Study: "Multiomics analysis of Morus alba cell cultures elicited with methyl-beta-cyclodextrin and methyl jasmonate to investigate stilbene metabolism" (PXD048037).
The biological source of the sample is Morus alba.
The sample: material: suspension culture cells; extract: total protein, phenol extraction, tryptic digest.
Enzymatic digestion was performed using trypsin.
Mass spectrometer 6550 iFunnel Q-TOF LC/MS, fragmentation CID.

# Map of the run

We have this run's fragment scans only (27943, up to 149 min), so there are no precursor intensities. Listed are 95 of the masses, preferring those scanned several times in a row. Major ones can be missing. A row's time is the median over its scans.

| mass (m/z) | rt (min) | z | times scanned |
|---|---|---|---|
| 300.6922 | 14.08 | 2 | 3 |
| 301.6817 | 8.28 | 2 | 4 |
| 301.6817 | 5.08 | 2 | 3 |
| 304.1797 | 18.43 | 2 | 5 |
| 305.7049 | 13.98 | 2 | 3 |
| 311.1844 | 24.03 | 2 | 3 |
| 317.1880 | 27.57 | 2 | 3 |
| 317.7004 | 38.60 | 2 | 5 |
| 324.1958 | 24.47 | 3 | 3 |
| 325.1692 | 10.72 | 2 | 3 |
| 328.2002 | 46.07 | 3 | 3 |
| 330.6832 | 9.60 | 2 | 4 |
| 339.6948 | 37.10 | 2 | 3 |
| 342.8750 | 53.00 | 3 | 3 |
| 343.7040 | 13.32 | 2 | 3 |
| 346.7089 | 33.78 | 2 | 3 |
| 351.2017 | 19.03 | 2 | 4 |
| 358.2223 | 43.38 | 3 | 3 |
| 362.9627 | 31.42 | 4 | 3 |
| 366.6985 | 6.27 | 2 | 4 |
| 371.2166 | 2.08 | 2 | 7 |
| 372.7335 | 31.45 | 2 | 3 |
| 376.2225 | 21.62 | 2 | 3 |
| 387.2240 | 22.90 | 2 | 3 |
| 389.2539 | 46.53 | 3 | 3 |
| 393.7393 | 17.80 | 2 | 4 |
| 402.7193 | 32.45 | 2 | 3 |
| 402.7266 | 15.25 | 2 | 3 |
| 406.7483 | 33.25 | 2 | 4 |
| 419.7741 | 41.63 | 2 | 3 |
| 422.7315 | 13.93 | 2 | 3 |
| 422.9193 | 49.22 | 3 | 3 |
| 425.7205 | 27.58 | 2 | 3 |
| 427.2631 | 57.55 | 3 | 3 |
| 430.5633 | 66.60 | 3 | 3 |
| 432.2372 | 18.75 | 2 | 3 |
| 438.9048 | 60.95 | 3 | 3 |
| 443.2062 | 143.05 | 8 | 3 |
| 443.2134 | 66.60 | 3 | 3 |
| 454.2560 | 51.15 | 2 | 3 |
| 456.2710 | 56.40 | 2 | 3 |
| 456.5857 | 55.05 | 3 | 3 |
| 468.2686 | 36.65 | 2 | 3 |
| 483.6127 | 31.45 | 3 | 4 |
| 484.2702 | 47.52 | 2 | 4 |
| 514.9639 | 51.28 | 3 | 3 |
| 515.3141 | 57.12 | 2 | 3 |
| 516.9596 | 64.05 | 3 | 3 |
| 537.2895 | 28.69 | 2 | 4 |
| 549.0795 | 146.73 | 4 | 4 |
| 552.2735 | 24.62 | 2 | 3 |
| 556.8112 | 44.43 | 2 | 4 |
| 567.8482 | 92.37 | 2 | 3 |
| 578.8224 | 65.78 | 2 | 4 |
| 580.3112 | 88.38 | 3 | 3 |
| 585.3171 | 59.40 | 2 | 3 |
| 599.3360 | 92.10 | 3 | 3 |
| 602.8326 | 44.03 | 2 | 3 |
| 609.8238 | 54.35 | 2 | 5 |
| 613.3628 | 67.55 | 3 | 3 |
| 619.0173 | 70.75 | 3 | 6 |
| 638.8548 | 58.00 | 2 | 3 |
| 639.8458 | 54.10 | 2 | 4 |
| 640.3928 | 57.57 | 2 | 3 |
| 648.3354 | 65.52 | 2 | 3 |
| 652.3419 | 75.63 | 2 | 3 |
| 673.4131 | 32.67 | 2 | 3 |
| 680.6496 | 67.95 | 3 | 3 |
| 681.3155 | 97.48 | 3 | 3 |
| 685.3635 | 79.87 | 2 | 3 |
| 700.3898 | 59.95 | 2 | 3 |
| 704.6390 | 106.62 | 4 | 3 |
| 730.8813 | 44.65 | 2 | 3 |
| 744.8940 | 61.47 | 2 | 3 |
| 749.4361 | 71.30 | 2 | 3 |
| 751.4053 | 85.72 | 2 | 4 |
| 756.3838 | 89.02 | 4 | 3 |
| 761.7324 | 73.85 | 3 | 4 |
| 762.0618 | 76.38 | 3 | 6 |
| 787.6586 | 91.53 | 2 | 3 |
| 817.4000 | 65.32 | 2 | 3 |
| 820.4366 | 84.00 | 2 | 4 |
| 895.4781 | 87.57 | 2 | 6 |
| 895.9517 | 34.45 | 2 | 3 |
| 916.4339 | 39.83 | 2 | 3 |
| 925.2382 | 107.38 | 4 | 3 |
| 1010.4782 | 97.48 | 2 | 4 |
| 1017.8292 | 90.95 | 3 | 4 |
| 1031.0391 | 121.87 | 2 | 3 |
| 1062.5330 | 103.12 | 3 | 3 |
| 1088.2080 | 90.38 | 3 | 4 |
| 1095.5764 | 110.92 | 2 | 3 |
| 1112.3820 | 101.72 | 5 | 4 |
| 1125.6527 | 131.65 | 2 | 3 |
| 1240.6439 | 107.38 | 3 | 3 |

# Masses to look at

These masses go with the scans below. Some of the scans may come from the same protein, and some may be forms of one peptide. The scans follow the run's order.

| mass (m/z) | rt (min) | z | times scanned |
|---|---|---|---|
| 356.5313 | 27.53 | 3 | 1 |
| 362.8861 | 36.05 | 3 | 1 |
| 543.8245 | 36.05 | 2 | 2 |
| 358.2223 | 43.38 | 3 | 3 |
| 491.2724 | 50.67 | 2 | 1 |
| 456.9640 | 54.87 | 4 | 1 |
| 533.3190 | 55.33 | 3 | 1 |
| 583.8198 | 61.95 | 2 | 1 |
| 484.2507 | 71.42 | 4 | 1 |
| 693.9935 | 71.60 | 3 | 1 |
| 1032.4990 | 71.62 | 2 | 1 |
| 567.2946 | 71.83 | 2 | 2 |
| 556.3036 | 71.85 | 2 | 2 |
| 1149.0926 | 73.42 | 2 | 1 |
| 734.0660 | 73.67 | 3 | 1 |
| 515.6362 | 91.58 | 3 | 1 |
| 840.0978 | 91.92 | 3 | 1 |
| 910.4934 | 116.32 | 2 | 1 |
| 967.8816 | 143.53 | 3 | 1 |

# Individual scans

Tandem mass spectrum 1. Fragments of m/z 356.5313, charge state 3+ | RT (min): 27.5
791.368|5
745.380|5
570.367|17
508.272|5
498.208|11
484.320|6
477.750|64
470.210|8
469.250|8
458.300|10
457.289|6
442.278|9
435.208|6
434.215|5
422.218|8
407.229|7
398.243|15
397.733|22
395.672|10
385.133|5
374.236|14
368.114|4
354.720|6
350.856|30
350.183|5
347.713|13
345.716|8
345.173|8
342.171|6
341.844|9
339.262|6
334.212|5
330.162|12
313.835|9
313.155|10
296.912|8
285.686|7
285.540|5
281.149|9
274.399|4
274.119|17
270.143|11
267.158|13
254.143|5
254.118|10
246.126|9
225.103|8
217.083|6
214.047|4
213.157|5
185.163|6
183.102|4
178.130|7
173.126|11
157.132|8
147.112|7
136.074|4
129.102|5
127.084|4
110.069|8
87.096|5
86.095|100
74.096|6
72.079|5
Peaks accounted for: 147.112: y1, 457.289: y4, 570.367: y5, 285.686: y5^2, 397.733: y7^2, 477.750: y8^2, 274.119: b2, 498.208: b4, 129.102: y1-H2O, 246.126: a2, 350.856: precursor-NH3^3, 86.095: immonium L/I, 110.069: immonium H
Peptide: LC[Carbamidomethyl]SHLGRPK
Confidence in the match: highly likely, 95%
Competing matches: none in contention
Protein: Phosphoglycerate kinase (L484_003013, W9QWX1, Morus notabilis)

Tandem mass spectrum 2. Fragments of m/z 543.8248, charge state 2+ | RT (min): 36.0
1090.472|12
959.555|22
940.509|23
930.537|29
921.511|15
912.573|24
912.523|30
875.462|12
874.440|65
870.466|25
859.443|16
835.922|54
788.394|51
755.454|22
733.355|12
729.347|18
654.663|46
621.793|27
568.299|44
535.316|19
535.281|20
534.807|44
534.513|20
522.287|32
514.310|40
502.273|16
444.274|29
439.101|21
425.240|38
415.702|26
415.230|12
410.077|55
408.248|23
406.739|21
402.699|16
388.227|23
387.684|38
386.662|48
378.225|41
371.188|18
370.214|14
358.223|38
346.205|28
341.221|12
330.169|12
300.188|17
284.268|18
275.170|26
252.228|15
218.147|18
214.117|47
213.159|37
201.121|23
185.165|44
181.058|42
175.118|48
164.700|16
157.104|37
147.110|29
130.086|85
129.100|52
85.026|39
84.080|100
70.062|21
Peaks accounted for: 147.110: y1, 218.147: y2, 275.170: y3, 930.537: y10, 755.454: b7, 378.225: b7^2, 406.739: b8^2, 940.509: b10, 129.100: y1-H2O, 130.086: y1-NH3, 201.121: y2-NH3, 534.807: precursor-H2O^2, 535.316: precursor-NH3^2, 70.062: immonium P, 84.080: immonium K-NH3
Peptide: RPFAAIVGGAK
Confidence in the match: highly likely, 95%
Competing matches: none in contention
Protein: Phosphoglycerate kinase (L484_003013, W9QWX1, Morus notabilis)

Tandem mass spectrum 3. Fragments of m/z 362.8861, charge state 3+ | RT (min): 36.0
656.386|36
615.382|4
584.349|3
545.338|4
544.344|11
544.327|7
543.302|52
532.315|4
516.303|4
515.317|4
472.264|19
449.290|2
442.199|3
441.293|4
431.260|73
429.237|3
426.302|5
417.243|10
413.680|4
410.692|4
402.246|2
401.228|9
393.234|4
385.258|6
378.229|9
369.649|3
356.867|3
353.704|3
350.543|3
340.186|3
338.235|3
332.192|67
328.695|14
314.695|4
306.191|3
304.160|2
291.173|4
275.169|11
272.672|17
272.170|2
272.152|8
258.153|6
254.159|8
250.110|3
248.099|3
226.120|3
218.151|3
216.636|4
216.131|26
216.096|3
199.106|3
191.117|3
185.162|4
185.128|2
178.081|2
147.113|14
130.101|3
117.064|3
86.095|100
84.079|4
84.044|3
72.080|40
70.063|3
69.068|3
Same neutral mass as scan 2, in a different charge state and at about the same time. The peaks in common include that scan's b7^2, y1, y2 and y3.
Peaks accounted for: 147.113: y1, 218.151: y2, 275.169: y3, 332.192: y4, 431.260: y5, 216.131: y5^2, 544.344: y6, 272.672: y6^2, 615.382: y7, 417.243: y9^2, 254.159: b2, 401.228: b3, 472.264: b4, 543.302: b5, 272.152: b5^2, 656.386: b6, 328.695: b6^2, 378.229: b7^2, 185.128: int. AI, 70.063: immonium P, 72.080: immonium V, 84.079: immonium K-NH3, 86.095: immonium L/I
Peptide: RPFAAIVGGAK
Confidence in the match: almost certain, 99%
Competing matches: none in contention
Protein: Phosphoglycerate kinase (L484_003013, W9QWX1, Morus notabilis)

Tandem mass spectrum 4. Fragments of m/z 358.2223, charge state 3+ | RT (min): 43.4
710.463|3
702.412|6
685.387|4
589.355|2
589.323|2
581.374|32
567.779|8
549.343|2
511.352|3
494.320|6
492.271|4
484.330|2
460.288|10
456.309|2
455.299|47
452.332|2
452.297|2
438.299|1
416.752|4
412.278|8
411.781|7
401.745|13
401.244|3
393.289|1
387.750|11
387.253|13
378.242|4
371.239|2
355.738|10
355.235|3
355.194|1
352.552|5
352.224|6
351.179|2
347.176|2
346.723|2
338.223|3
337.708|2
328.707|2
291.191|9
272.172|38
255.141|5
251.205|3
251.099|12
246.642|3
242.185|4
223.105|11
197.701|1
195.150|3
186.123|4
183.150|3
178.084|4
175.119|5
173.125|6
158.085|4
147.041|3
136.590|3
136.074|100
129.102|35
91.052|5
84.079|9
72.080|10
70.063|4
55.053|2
Peaks accounted for: 175.119: y1, 272.172: y2, 136.590: y2^2, 371.239: y3, 186.123: y3^2, 484.330: y4, 581.374: y5, 291.191: y5^2, 355.235: y6^2, 411.781: y7^2, 455.299: y8^2, 251.099: b2, 246.642: b4^2, 589.323: b5, 702.412: b6, 401.244: b7^2, 255.141: y2-NH3, 346.723: y6-NH3^2, 685.387: b6-NH3, 223.105: a2, 352.224: precursor-H2O^3, 352.552: precursor-NH3^3, 242.185: int. LK, 70.063: immonium P, 72.080: immonium V, 84.079: immonium K-NH3, 136.074: immonium Y
Peptide: YSLKPLVPR
Confidence in the match: almost certain, 99%
Competing matches: none in contention
Protein: Phosphoglycerate kinase (L484_003013, W9QWX1, Morus notabilis)

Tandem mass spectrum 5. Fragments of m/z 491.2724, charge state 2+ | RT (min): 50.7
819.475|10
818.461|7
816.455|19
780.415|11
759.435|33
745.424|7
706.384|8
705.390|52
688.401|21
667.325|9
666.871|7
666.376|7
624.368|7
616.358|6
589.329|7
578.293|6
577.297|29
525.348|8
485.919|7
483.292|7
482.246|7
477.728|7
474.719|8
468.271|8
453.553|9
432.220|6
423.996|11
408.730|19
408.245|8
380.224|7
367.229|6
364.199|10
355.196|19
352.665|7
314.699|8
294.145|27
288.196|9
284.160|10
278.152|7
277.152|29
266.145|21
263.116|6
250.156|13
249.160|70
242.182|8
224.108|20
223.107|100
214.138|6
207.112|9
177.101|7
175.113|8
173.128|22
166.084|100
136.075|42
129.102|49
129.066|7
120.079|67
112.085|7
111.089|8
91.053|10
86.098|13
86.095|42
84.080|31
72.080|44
Peaks accounted for: 166.084: y1, 223.107: y2, 294.145: y3, 577.297: y6, 705.390: y7, 818.461: y8, 277.152: b2, 589.329: b5, 688.401: b6, 759.435: b7, 380.224: b7^2, 816.455: b8, 408.730: b8^2, 249.160: a2, 129.066: int. AG, 284.160: int. PSV, 355.196: int. PSVA, 72.080: immonium V, 84.080: immonium K-NH3, 86.098: immonium L/I, 120.079: immonium F, 136.075: immonium Y
Peptide: YLKPSVAGF
Confidence in the match: almost certain, 99%
Competing matches: none in contention
Protein: Phosphoglycerate kinase (L484_003013, W9QWX1, Morus notabilis)

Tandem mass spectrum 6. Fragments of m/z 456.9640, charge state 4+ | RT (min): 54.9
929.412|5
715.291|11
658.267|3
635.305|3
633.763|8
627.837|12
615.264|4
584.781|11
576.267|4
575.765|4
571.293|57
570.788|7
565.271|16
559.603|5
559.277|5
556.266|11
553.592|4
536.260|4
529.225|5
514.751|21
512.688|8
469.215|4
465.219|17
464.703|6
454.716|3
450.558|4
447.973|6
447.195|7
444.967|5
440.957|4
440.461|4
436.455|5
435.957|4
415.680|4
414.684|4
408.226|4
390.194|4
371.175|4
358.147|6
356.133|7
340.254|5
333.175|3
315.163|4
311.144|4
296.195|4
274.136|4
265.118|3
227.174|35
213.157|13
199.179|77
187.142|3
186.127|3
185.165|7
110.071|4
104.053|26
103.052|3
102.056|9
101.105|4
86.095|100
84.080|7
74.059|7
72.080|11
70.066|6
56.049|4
Peaks accounted for: 74.059: y1^2, 333.175: y3, 556.266: y11^2, 584.781: y12^2, 635.305: y13^2, 536.260: y16^3, 565.271: y17^3, 356.133: b3, 469.215: b4, 414.684: b9^2, 633.763: b13^2, 315.163: y3-H2O, 454.716: y8-H2O^2, 575.765: y12-H2O^2, 576.267: y12-NH3^2, 84.080: immonium K-NH3, 86.095: immonium L/I, 102.056: immonium E, 104.053: immonium M, 110.071: immonium H
Peptide: MSHISTGGGASLELLEGK, carrying a calcium ion in place of two protons (+37.947 Da) at an undetermined site
Confidence in the match: highly likely, 90%
Competing matches: none in contention
Protein: Phosphoglycerate kinase (L484_003013, W9QWX1, Morus notabilis)

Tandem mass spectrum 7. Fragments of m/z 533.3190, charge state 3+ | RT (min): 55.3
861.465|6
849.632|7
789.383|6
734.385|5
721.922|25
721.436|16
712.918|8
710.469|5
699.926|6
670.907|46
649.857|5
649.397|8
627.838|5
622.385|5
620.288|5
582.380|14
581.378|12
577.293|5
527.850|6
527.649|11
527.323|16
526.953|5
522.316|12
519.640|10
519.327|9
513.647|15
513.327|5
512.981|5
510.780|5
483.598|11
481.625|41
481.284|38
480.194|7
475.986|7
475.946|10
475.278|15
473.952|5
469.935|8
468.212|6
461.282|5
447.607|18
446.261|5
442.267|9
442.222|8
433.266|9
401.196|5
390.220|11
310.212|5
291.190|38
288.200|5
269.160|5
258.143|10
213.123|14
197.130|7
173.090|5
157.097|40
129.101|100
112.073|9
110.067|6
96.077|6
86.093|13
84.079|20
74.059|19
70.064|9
Peaks accounted for: no assignments
Peptide: unassigned

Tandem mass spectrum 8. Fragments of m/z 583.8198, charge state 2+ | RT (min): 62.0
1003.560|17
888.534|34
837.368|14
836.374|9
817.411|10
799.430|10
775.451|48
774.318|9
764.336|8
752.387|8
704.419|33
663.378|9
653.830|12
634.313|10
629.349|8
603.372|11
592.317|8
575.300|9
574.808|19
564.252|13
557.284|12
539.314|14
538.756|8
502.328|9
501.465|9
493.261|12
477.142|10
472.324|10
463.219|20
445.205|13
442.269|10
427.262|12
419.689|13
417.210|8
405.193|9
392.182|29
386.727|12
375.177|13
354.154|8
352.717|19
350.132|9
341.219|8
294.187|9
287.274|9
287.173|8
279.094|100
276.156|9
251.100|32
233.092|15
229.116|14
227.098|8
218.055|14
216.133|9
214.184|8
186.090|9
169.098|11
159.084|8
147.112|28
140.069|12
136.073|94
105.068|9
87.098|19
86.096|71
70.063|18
Peaks accounted for: 147.112: y1, 276.156: y2, 502.328: y4, 603.372: y5, 704.419: y6, 352.717: y6^2, 775.451: y7, 888.534: y8, 1003.560: y9, 279.094: b2, 392.182: b3, 463.219: b4, 445.205: b4-H2O, 251.100: a2, 574.808: precursor-H2O^2, 575.300: precursor-NH3^2, 86.096: immonium L/I, 136.073: immonium Y
Peptide: YDLATTLLEK
Confidence in the match: almost certain, 99%
Competing matches: none in contention
Protein: Phosphoglycerate kinase (L484_003013, W9QWX1, Morus notabilis)

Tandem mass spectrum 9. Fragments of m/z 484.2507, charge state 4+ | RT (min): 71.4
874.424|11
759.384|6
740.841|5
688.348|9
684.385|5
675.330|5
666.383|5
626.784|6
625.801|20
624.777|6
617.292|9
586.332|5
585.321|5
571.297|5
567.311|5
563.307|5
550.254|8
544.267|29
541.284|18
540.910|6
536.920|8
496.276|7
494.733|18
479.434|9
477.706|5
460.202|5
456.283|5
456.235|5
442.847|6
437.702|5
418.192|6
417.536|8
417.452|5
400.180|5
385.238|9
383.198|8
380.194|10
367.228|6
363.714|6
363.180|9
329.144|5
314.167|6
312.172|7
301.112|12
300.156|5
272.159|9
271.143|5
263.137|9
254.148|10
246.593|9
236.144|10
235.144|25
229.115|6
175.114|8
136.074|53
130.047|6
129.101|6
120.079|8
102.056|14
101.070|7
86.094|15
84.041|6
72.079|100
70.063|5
Peaks accounted for: 312.172: y2, 541.284: y5, 271.143: y5^2, 688.348: y6, 759.384: y7, 380.194: y7^2, 874.424: y8, 437.702: y8^2, 494.733: y9^2, 544.267: y10^2, 363.180: y10^3, 625.801: y11^2, 417.536: y11^3, 675.330: y12^2, 272.159: b3, 385.238: b4, 456.283: b5, 585.321: b6, 684.385: b7, 617.292: y11-NH3^2, 254.148: b3-H2O, 367.228: b4-H2O, 567.311: b6-H2O, 666.383: b7-H2O, 229.115: int. EV, 235.144: int. VY-CO, 263.137: int. VY, 300.156: int. AEV, 301.112: int. NDA, 314.167: int. LAE, 329.144: int. VND, 400.180: int. VNDA, 72.079: immonium V, 86.094: immonium L/I, 102.056: immonium E, 120.079: immonium F, 136.074: immonium Y
Peptide: LASLAEVYVNDAFGTAHR
Confidence in the match: almost certain, 98%
Competing matches: none in contention
Protein: Phosphoglycerate kinase (L484_003013, W9QWX1, Morus notabilis)

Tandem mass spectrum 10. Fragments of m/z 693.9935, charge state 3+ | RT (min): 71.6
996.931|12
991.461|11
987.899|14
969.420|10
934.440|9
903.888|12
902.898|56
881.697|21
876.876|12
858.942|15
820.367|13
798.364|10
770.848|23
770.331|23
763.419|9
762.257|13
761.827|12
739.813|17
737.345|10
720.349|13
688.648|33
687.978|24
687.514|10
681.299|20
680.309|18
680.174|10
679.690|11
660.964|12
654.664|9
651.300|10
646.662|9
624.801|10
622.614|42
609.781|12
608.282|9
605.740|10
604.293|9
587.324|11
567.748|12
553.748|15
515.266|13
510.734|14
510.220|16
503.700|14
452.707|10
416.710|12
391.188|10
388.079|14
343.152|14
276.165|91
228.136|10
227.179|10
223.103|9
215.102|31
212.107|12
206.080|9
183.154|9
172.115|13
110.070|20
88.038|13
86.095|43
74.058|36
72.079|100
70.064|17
Peaks accounted for: 276.165: y2, 391.188: y3, 720.349: y6, 770.331: y13^2, 876.876: y15^2, 660.964: y17^3, 215.102: b2, 761.827: y13-NH3^2, 687.978: precursor-H2O^3, 70.064: immonium P, 72.079: immonium V, 86.095: immonium L/I, 88.038: immonium D
Peptide: VDLNVPLDDNLNITDDTR, carrying a potassium ion in place of a proton (+37.956 Da) at an undetermined site
Confidence in the match: about even, 40%
Competing matches: none of these [about even, 60%]
Protein: Phosphoglycerate kinase (L484_003013, W9QWX1, Morus notabilis), if the peptide is right

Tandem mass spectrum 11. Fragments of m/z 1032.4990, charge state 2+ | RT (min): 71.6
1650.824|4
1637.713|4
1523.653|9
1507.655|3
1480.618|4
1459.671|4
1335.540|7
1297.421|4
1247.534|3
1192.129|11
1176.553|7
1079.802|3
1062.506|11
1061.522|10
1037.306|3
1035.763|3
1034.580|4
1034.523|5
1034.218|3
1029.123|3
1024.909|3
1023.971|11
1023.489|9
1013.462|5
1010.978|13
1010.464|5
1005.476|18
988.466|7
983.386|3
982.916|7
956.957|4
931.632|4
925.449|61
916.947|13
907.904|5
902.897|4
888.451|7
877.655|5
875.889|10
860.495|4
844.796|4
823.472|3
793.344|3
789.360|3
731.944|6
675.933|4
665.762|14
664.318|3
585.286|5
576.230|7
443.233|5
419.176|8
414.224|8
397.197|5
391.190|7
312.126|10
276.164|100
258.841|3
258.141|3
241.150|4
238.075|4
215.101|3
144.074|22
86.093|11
Peaks accounted for: no assignments
Peptide: no reliable match

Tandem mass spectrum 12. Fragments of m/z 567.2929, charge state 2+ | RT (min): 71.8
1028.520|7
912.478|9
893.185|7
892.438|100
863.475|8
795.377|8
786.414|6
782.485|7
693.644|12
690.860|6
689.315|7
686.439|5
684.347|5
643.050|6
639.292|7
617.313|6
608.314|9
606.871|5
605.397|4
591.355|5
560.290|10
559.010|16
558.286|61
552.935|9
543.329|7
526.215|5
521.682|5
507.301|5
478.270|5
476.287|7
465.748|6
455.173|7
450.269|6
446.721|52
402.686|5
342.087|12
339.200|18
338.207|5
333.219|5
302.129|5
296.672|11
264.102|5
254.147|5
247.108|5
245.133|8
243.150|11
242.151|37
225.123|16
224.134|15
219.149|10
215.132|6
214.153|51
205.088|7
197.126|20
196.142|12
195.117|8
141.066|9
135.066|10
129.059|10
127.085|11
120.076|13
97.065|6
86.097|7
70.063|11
Peaks accounted for: 342.087: y3, 455.173: y4, 526.215: y5, 639.292: y6, 795.377: y8, 892.438: y9, 242.151: b2, 339.200: b3, 224.134: b2-H2O, 225.123: b2-NH3, 478.270: b5-NH3, 591.355: b6-NH3, 912.478: b9-NH3, 214.153: a2, 558.286: precursor-H2O^2, 254.147: int. PGV, 70.063: immonium P, 86.097: immonium L/I
Peptide: QLPGVLALDDA with a sodium ion in place of a proton (+21.982 Da) (unlocalised)
Confidence in the match: highly likely, 90%
Competing matches: none in contention
Protein: Phosphoglycerate kinase (L484_003013, W9QWX1, Morus notabilis)

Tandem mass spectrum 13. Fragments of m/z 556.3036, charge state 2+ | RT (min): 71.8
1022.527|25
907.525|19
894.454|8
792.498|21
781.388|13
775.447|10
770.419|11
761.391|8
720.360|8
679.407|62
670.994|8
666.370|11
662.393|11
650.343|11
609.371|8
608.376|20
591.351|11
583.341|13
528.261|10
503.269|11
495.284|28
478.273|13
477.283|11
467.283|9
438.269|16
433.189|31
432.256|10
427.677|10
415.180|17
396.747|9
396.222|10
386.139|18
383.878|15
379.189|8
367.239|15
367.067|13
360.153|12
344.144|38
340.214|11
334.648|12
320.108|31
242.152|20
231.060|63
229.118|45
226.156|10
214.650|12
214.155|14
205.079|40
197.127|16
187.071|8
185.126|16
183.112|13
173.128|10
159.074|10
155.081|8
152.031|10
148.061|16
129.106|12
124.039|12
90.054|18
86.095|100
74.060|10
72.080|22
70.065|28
Compared with scan 12, this peptide measures about 21.98 Da lighter. The peaks in common include scan 12's b2. Shifted by that mass: that scan's y3 to 320.108, y4 to 433.189.
Peaks accounted for: 90.054: y1, 205.079: y2, 320.108: y3, 433.189: y4, 242.152: b2, 396.222: b4, 495.284: b5, 608.376: b6, 679.407: b7, 792.498: b8, 907.525: b9, 1022.527: b10, 187.071: y2-H2O, 415.180: y4-H2O, 379.189: b4-NH3, 477.283: b5-H2O, 478.273: b5-NH3, 591.351: b6-NH3, 662.393: b7-NH3, 214.155: a2, 155.081: int. PG, 185.126: int. LA, 229.118: int. LD, 231.060: int. DD, 344.144: int. LDD, 438.269: int. PGVLA, 70.065: immonium P, 72.080: immonium V, 86.095: immonium L/I
Peptide: QLPGVLALDDA
Confidence in the match: almost certain, 99%
Competing matches: none in contention
Protein: Phosphoglycerate kinase (L484_003013, W9QWX1, Morus notabilis)

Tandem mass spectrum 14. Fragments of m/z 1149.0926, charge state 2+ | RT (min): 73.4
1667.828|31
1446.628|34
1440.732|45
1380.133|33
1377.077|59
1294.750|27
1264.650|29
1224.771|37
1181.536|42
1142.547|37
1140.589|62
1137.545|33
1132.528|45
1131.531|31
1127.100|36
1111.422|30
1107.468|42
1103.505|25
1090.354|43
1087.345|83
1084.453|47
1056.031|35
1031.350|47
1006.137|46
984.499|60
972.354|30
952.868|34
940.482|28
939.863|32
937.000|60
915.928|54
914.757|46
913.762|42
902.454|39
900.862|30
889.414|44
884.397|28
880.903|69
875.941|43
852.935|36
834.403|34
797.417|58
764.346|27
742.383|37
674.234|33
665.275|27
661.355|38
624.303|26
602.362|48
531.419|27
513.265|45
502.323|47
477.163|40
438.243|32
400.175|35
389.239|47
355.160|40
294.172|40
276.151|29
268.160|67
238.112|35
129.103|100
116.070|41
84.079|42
Peaks accounted for: 276.151: y2, 389.239: y3, 502.323: y4, 1294.750: y11, 1667.828: y14, 834.403: y14^2, 940.482: y16^2, 1056.031: y19^2, 1131.531: b11, 400.175: b5-H2O, 513.265: b6-H2O, 889.414: b17-H2O^2, 1140.589: precursor-NH3^2, 84.079: immonium K-NH3
Peptide: SVGSSLVEEDKYDLATTLLEK
Confidence in the match: highly likely, 85%
Competing matches: none of these [less likely, 15%]
Protein: Phosphoglycerate kinase (L484_003013, W9QWX1, Morus notabilis)

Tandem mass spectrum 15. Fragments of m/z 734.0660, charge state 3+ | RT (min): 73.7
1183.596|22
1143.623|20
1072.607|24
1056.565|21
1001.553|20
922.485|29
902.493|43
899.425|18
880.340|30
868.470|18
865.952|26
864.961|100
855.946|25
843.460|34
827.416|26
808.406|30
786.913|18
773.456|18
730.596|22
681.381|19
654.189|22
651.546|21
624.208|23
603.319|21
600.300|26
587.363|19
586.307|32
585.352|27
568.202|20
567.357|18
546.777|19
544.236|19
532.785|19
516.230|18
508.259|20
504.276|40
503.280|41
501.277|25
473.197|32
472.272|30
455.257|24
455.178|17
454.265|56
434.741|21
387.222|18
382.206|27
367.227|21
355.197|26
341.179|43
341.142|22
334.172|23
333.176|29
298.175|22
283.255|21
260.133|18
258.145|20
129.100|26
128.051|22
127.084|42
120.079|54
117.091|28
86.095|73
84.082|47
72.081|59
Peaks accounted for: 333.176: y3, 503.280: y5, 773.456: y7, 902.493: y8, 1001.553: y9, 501.277: y9^2, 1072.607: y10, 1143.623: y11, 808.406: y17^2, 864.961: y18^2, 258.145: b3, 472.272: b5, 585.352: b6, 855.946: y18-H2O^2, 341.179: b4-H2O, 454.265: b5-H2O, 567.357: b6-H2O, 681.381: b8-H2O, 129.100: a2, 72.081: immonium V, 84.082: immonium K-NH3, 86.095: immonium L/I
Peptide: GVTTIIGGGDSVAAVEK[Carbamyl]VGLADK
Confidence in the match: less likely, 35%
Competing matches: none of these [more likely than not, 65%]
Protein: Phosphoglycerate kinase (L484_003013, W9QWX1, Morus notabilis), if the peptide is right

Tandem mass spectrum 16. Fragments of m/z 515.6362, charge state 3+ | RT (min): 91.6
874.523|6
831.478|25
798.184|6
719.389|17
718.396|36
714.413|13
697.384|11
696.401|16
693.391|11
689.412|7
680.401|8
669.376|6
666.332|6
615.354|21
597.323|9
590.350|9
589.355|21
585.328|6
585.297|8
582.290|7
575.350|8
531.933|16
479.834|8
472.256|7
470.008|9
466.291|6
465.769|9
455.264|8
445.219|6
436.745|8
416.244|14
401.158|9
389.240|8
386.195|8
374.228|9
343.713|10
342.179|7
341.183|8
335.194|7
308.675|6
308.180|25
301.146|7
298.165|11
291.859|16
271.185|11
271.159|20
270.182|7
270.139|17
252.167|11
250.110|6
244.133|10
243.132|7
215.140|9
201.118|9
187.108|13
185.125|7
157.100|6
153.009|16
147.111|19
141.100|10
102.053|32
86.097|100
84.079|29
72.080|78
Peaks accounted for: 147.111: y1, 389.240: y3, 589.355: y5, 718.396: y6, 831.478: y7, 416.244: y7^2, 187.108: b2, 615.354: b6, 308.180: b6^2, 714.413: b7, 696.401: b7-H2O, 697.384: b7-NH3, 215.140: int. IE-CO, 243.132: int. IE, 270.182: int. IGV, 72.080: immonium V, 84.079: immonium K-NH3, 86.097: immonium L/I
Peptide: VSSK[Carbamyl]IGVIESLLEK
Confidence in the match: more likely than not, 75%
Competing matches: none of these [less likely, 25%]
Protein: Phosphoglycerate kinase (L484_003013, W9QWX1, Morus notabilis), if the peptide is right

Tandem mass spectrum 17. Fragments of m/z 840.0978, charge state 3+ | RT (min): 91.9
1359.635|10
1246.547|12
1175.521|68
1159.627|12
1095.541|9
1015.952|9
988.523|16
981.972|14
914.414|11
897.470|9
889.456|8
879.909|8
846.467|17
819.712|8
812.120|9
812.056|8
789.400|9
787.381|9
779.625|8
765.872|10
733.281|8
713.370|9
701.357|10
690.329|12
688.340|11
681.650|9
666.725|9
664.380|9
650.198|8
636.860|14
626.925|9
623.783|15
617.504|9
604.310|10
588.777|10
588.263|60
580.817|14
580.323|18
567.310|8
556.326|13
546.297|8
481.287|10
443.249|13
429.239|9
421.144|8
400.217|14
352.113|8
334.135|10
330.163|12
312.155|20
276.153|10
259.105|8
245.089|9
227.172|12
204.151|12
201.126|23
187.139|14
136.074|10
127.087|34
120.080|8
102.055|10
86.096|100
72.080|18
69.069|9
Peaks accounted for: 276.153: y2, 690.329: y6, 1175.521: y10, 588.263: y10^2, 1246.547: y11, 623.783: y11^2, 1359.635: y12, 765.872: y13^2, 981.972: y17^2, 201.126: b2, 330.163: b3, 443.249: b4, 556.326: b5, 889.456: b8, 988.523: b9, 1159.627: b10, 580.323: b10^2, 636.860: b11^2, 312.155: b3-H2O, 227.172: int. LL, 334.135: int. GFE, 400.217: int. EVK[Carbamyl], 72.080: immonium V, 86.096: immonium L/I, 102.055: immonium E, 120.080: immonium F
Peptide: LSELLGFEVK[Carbamyl]IAPDC[Carbamidomethyl]IGEEVEK
Confidence in the match: highly likely, 90%
Competing matches: none in contention
Protein: Phosphoglycerate kinase (L484_003013, W9QWX1, Morus notabilis)

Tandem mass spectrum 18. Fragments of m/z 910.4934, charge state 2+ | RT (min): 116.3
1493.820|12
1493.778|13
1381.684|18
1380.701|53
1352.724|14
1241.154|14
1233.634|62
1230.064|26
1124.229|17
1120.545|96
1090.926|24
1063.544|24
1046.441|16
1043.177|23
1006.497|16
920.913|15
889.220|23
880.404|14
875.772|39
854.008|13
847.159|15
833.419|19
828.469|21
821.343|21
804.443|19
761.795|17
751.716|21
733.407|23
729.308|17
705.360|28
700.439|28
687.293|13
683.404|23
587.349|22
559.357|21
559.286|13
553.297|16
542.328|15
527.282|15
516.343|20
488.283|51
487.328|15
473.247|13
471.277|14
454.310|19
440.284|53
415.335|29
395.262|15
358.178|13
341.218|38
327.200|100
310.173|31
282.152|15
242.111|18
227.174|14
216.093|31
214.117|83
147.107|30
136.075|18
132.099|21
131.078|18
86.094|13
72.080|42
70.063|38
Peaks accounted for: 310.173: y2, 705.360: y5, 1006.497: y8, 1063.544: y9, 1120.545: y10, 1233.634: y11, 1380.701: y12, 1493.778: y13, 214.117: b2, 327.200: b3, 440.284: b4, 587.349: b5, 700.439: b6, 683.404: b6-NH3, 559.357: a5, 227.174: int. LL, 341.218: int. NLL, 487.328: int. LLFL, 488.283: int. NLLF, 72.080: immonium V, 86.094: immonium L/I, 136.075: immonium Y
Peptide: VNLLFLGGGMIFTFYK
Confidence in the match: almost certain, 99%
Competing matches: none in contention
Protein: Phosphoglycerate kinase (L484_003013, W9QWX1, Morus notabilis)

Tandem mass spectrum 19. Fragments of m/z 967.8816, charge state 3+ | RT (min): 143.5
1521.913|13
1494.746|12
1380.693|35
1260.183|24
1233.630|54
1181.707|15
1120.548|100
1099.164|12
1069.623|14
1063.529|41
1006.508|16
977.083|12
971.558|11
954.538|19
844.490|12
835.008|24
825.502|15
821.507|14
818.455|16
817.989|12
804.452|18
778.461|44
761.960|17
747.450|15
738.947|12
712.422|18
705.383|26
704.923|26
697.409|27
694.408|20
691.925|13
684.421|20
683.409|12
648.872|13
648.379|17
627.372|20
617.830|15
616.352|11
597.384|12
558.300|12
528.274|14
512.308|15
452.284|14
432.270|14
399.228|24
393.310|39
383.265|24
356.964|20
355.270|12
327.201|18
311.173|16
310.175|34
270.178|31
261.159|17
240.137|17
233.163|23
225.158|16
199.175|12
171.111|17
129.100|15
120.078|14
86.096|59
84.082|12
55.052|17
Relative to scan 18, this peptide measures about 1081.65 Da heavier. Shared peaks include scan 18's y2, y8, y9, y10, y11 and y12. Shifted by that mass: scan 18's b4 to 1521.913 (b14 here).
Peaks accounted for: 310.175: y2, 558.300: y4, 818.455: y6, 1006.508: y8, 1063.529: y9, 1120.548: y10, 1233.630: y11, 1380.693: y12, 1260.183: y22^2, 171.111: b2, 270.178: b3, 383.265: b4, 512.308: b5, 712.422: b7, 825.502: b8, 954.538: b9, 1181.707: b11, 648.379: b12^2, 704.923: b13^2, 1521.913: b14, 835.008: b15^2, 977.083: b19^2, 694.408: b7-H2O, 355.270: a4, 233.163: int. LF-CO, 261.159: int. LF, 327.201: int. VNL, 84.082: immonium K-NH3, 86.096: immonium L/I, 120.078: immonium F
Peptide: IGVIESLLEKVNLLFLGGGMIFTFYK
Confidence in the match: almost certain, 99%
Competing matches: none in contention
Protein: Phosphoglycerate kinase (L484_003013, W9QWX1, Morus notabilis)

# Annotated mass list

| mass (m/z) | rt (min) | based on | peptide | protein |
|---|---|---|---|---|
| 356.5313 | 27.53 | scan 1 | LC[Carbamidomethyl]SHLGRPK | Phosphoglycerate kinase (W9QWX1) |
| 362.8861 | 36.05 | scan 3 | RPFAAIVGGAK | Phosphoglycerate kinase (W9QWX1) |
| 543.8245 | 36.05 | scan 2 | RPFAAIVGGAK | Phosphoglycerate kinase (W9QWX1) |
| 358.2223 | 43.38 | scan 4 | YSLKPLVPR | Phosphoglycerate kinase (W9QWX1) |
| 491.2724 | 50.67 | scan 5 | YLKPSVAGF | Phosphoglycerate kinase (W9QWX1) |
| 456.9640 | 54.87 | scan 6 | MSHISTGGGASLELLEGK plus a calcium ion in place of two protons (+37.947 Da), site not determined | Phosphoglycerate kinase (W9QWX1) |
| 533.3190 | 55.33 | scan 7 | unlabelled | - |
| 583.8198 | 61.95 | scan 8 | YDLATTLLEK | Phosphoglycerate kinase (W9QWX1) |
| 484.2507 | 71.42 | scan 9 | LASLAEVYVNDAFGTAHR | Phosphoglycerate kinase (W9QWX1) |
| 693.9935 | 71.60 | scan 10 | VDLNVPLDDNLNITDDTR, carrying a potassium ion in place of a proton (+37.956 Da) at an undetermined site (only a guess) | Phosphoglycerate kinase (W9QWX1), if the peptide is right |
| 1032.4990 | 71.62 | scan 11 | unlabelled | - |
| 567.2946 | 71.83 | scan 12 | QLPGVLALDDA with a sodium ion in place of a proton (+21.982 Da) (unlocalised) | Phosphoglycerate kinase (W9QWX1) |
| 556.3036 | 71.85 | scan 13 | QLPGVLALDDA | Phosphoglycerate kinase (W9QWX1) |
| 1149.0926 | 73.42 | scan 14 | SVGSSLVEEDKYDLATTLLEK | Phosphoglycerate kinase (W9QWX1) |
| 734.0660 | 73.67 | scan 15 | GVTTIIGGGDSVAAVEK[Carbamyl]VGLADK (only a guess) | Phosphoglycerate kinase (W9QWX1), if the peptide is right |
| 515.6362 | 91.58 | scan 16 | VSSK[Carbamyl]IGVIESLLEK (uncertain) | Phosphoglycerate kinase (W9QWX1), if the peptide is right |
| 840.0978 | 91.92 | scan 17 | LSELLGFEVK[Carbamyl]IAPDC[Carbamidomethyl]IGEEVEK | Phosphoglycerate kinase (W9QWX1) |
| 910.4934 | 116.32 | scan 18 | VNLLFLGGGMIFTFYK | Phosphoglycerate kinase (W9QWX1) |
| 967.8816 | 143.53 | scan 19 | IGVIESLLEKVNLLFLGGGMIFTFYK | Phosphoglycerate kinase (W9QWX1) |

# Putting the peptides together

- Scans 1, 2, 3, 4, 5, 6, 8, 9, 12, 13, 14, 17, 18 and 19: 12 peptides of Phosphoglycerate kinase (L484_003013, W9QWX1, Morus notabilis). These scans cover residues 61-69, 75-105, 138-155, 166-174, 192-202, 207-232, 237-257 and 373-401 of its 401 residues. Scans 10, 15 and 16 may belong here too.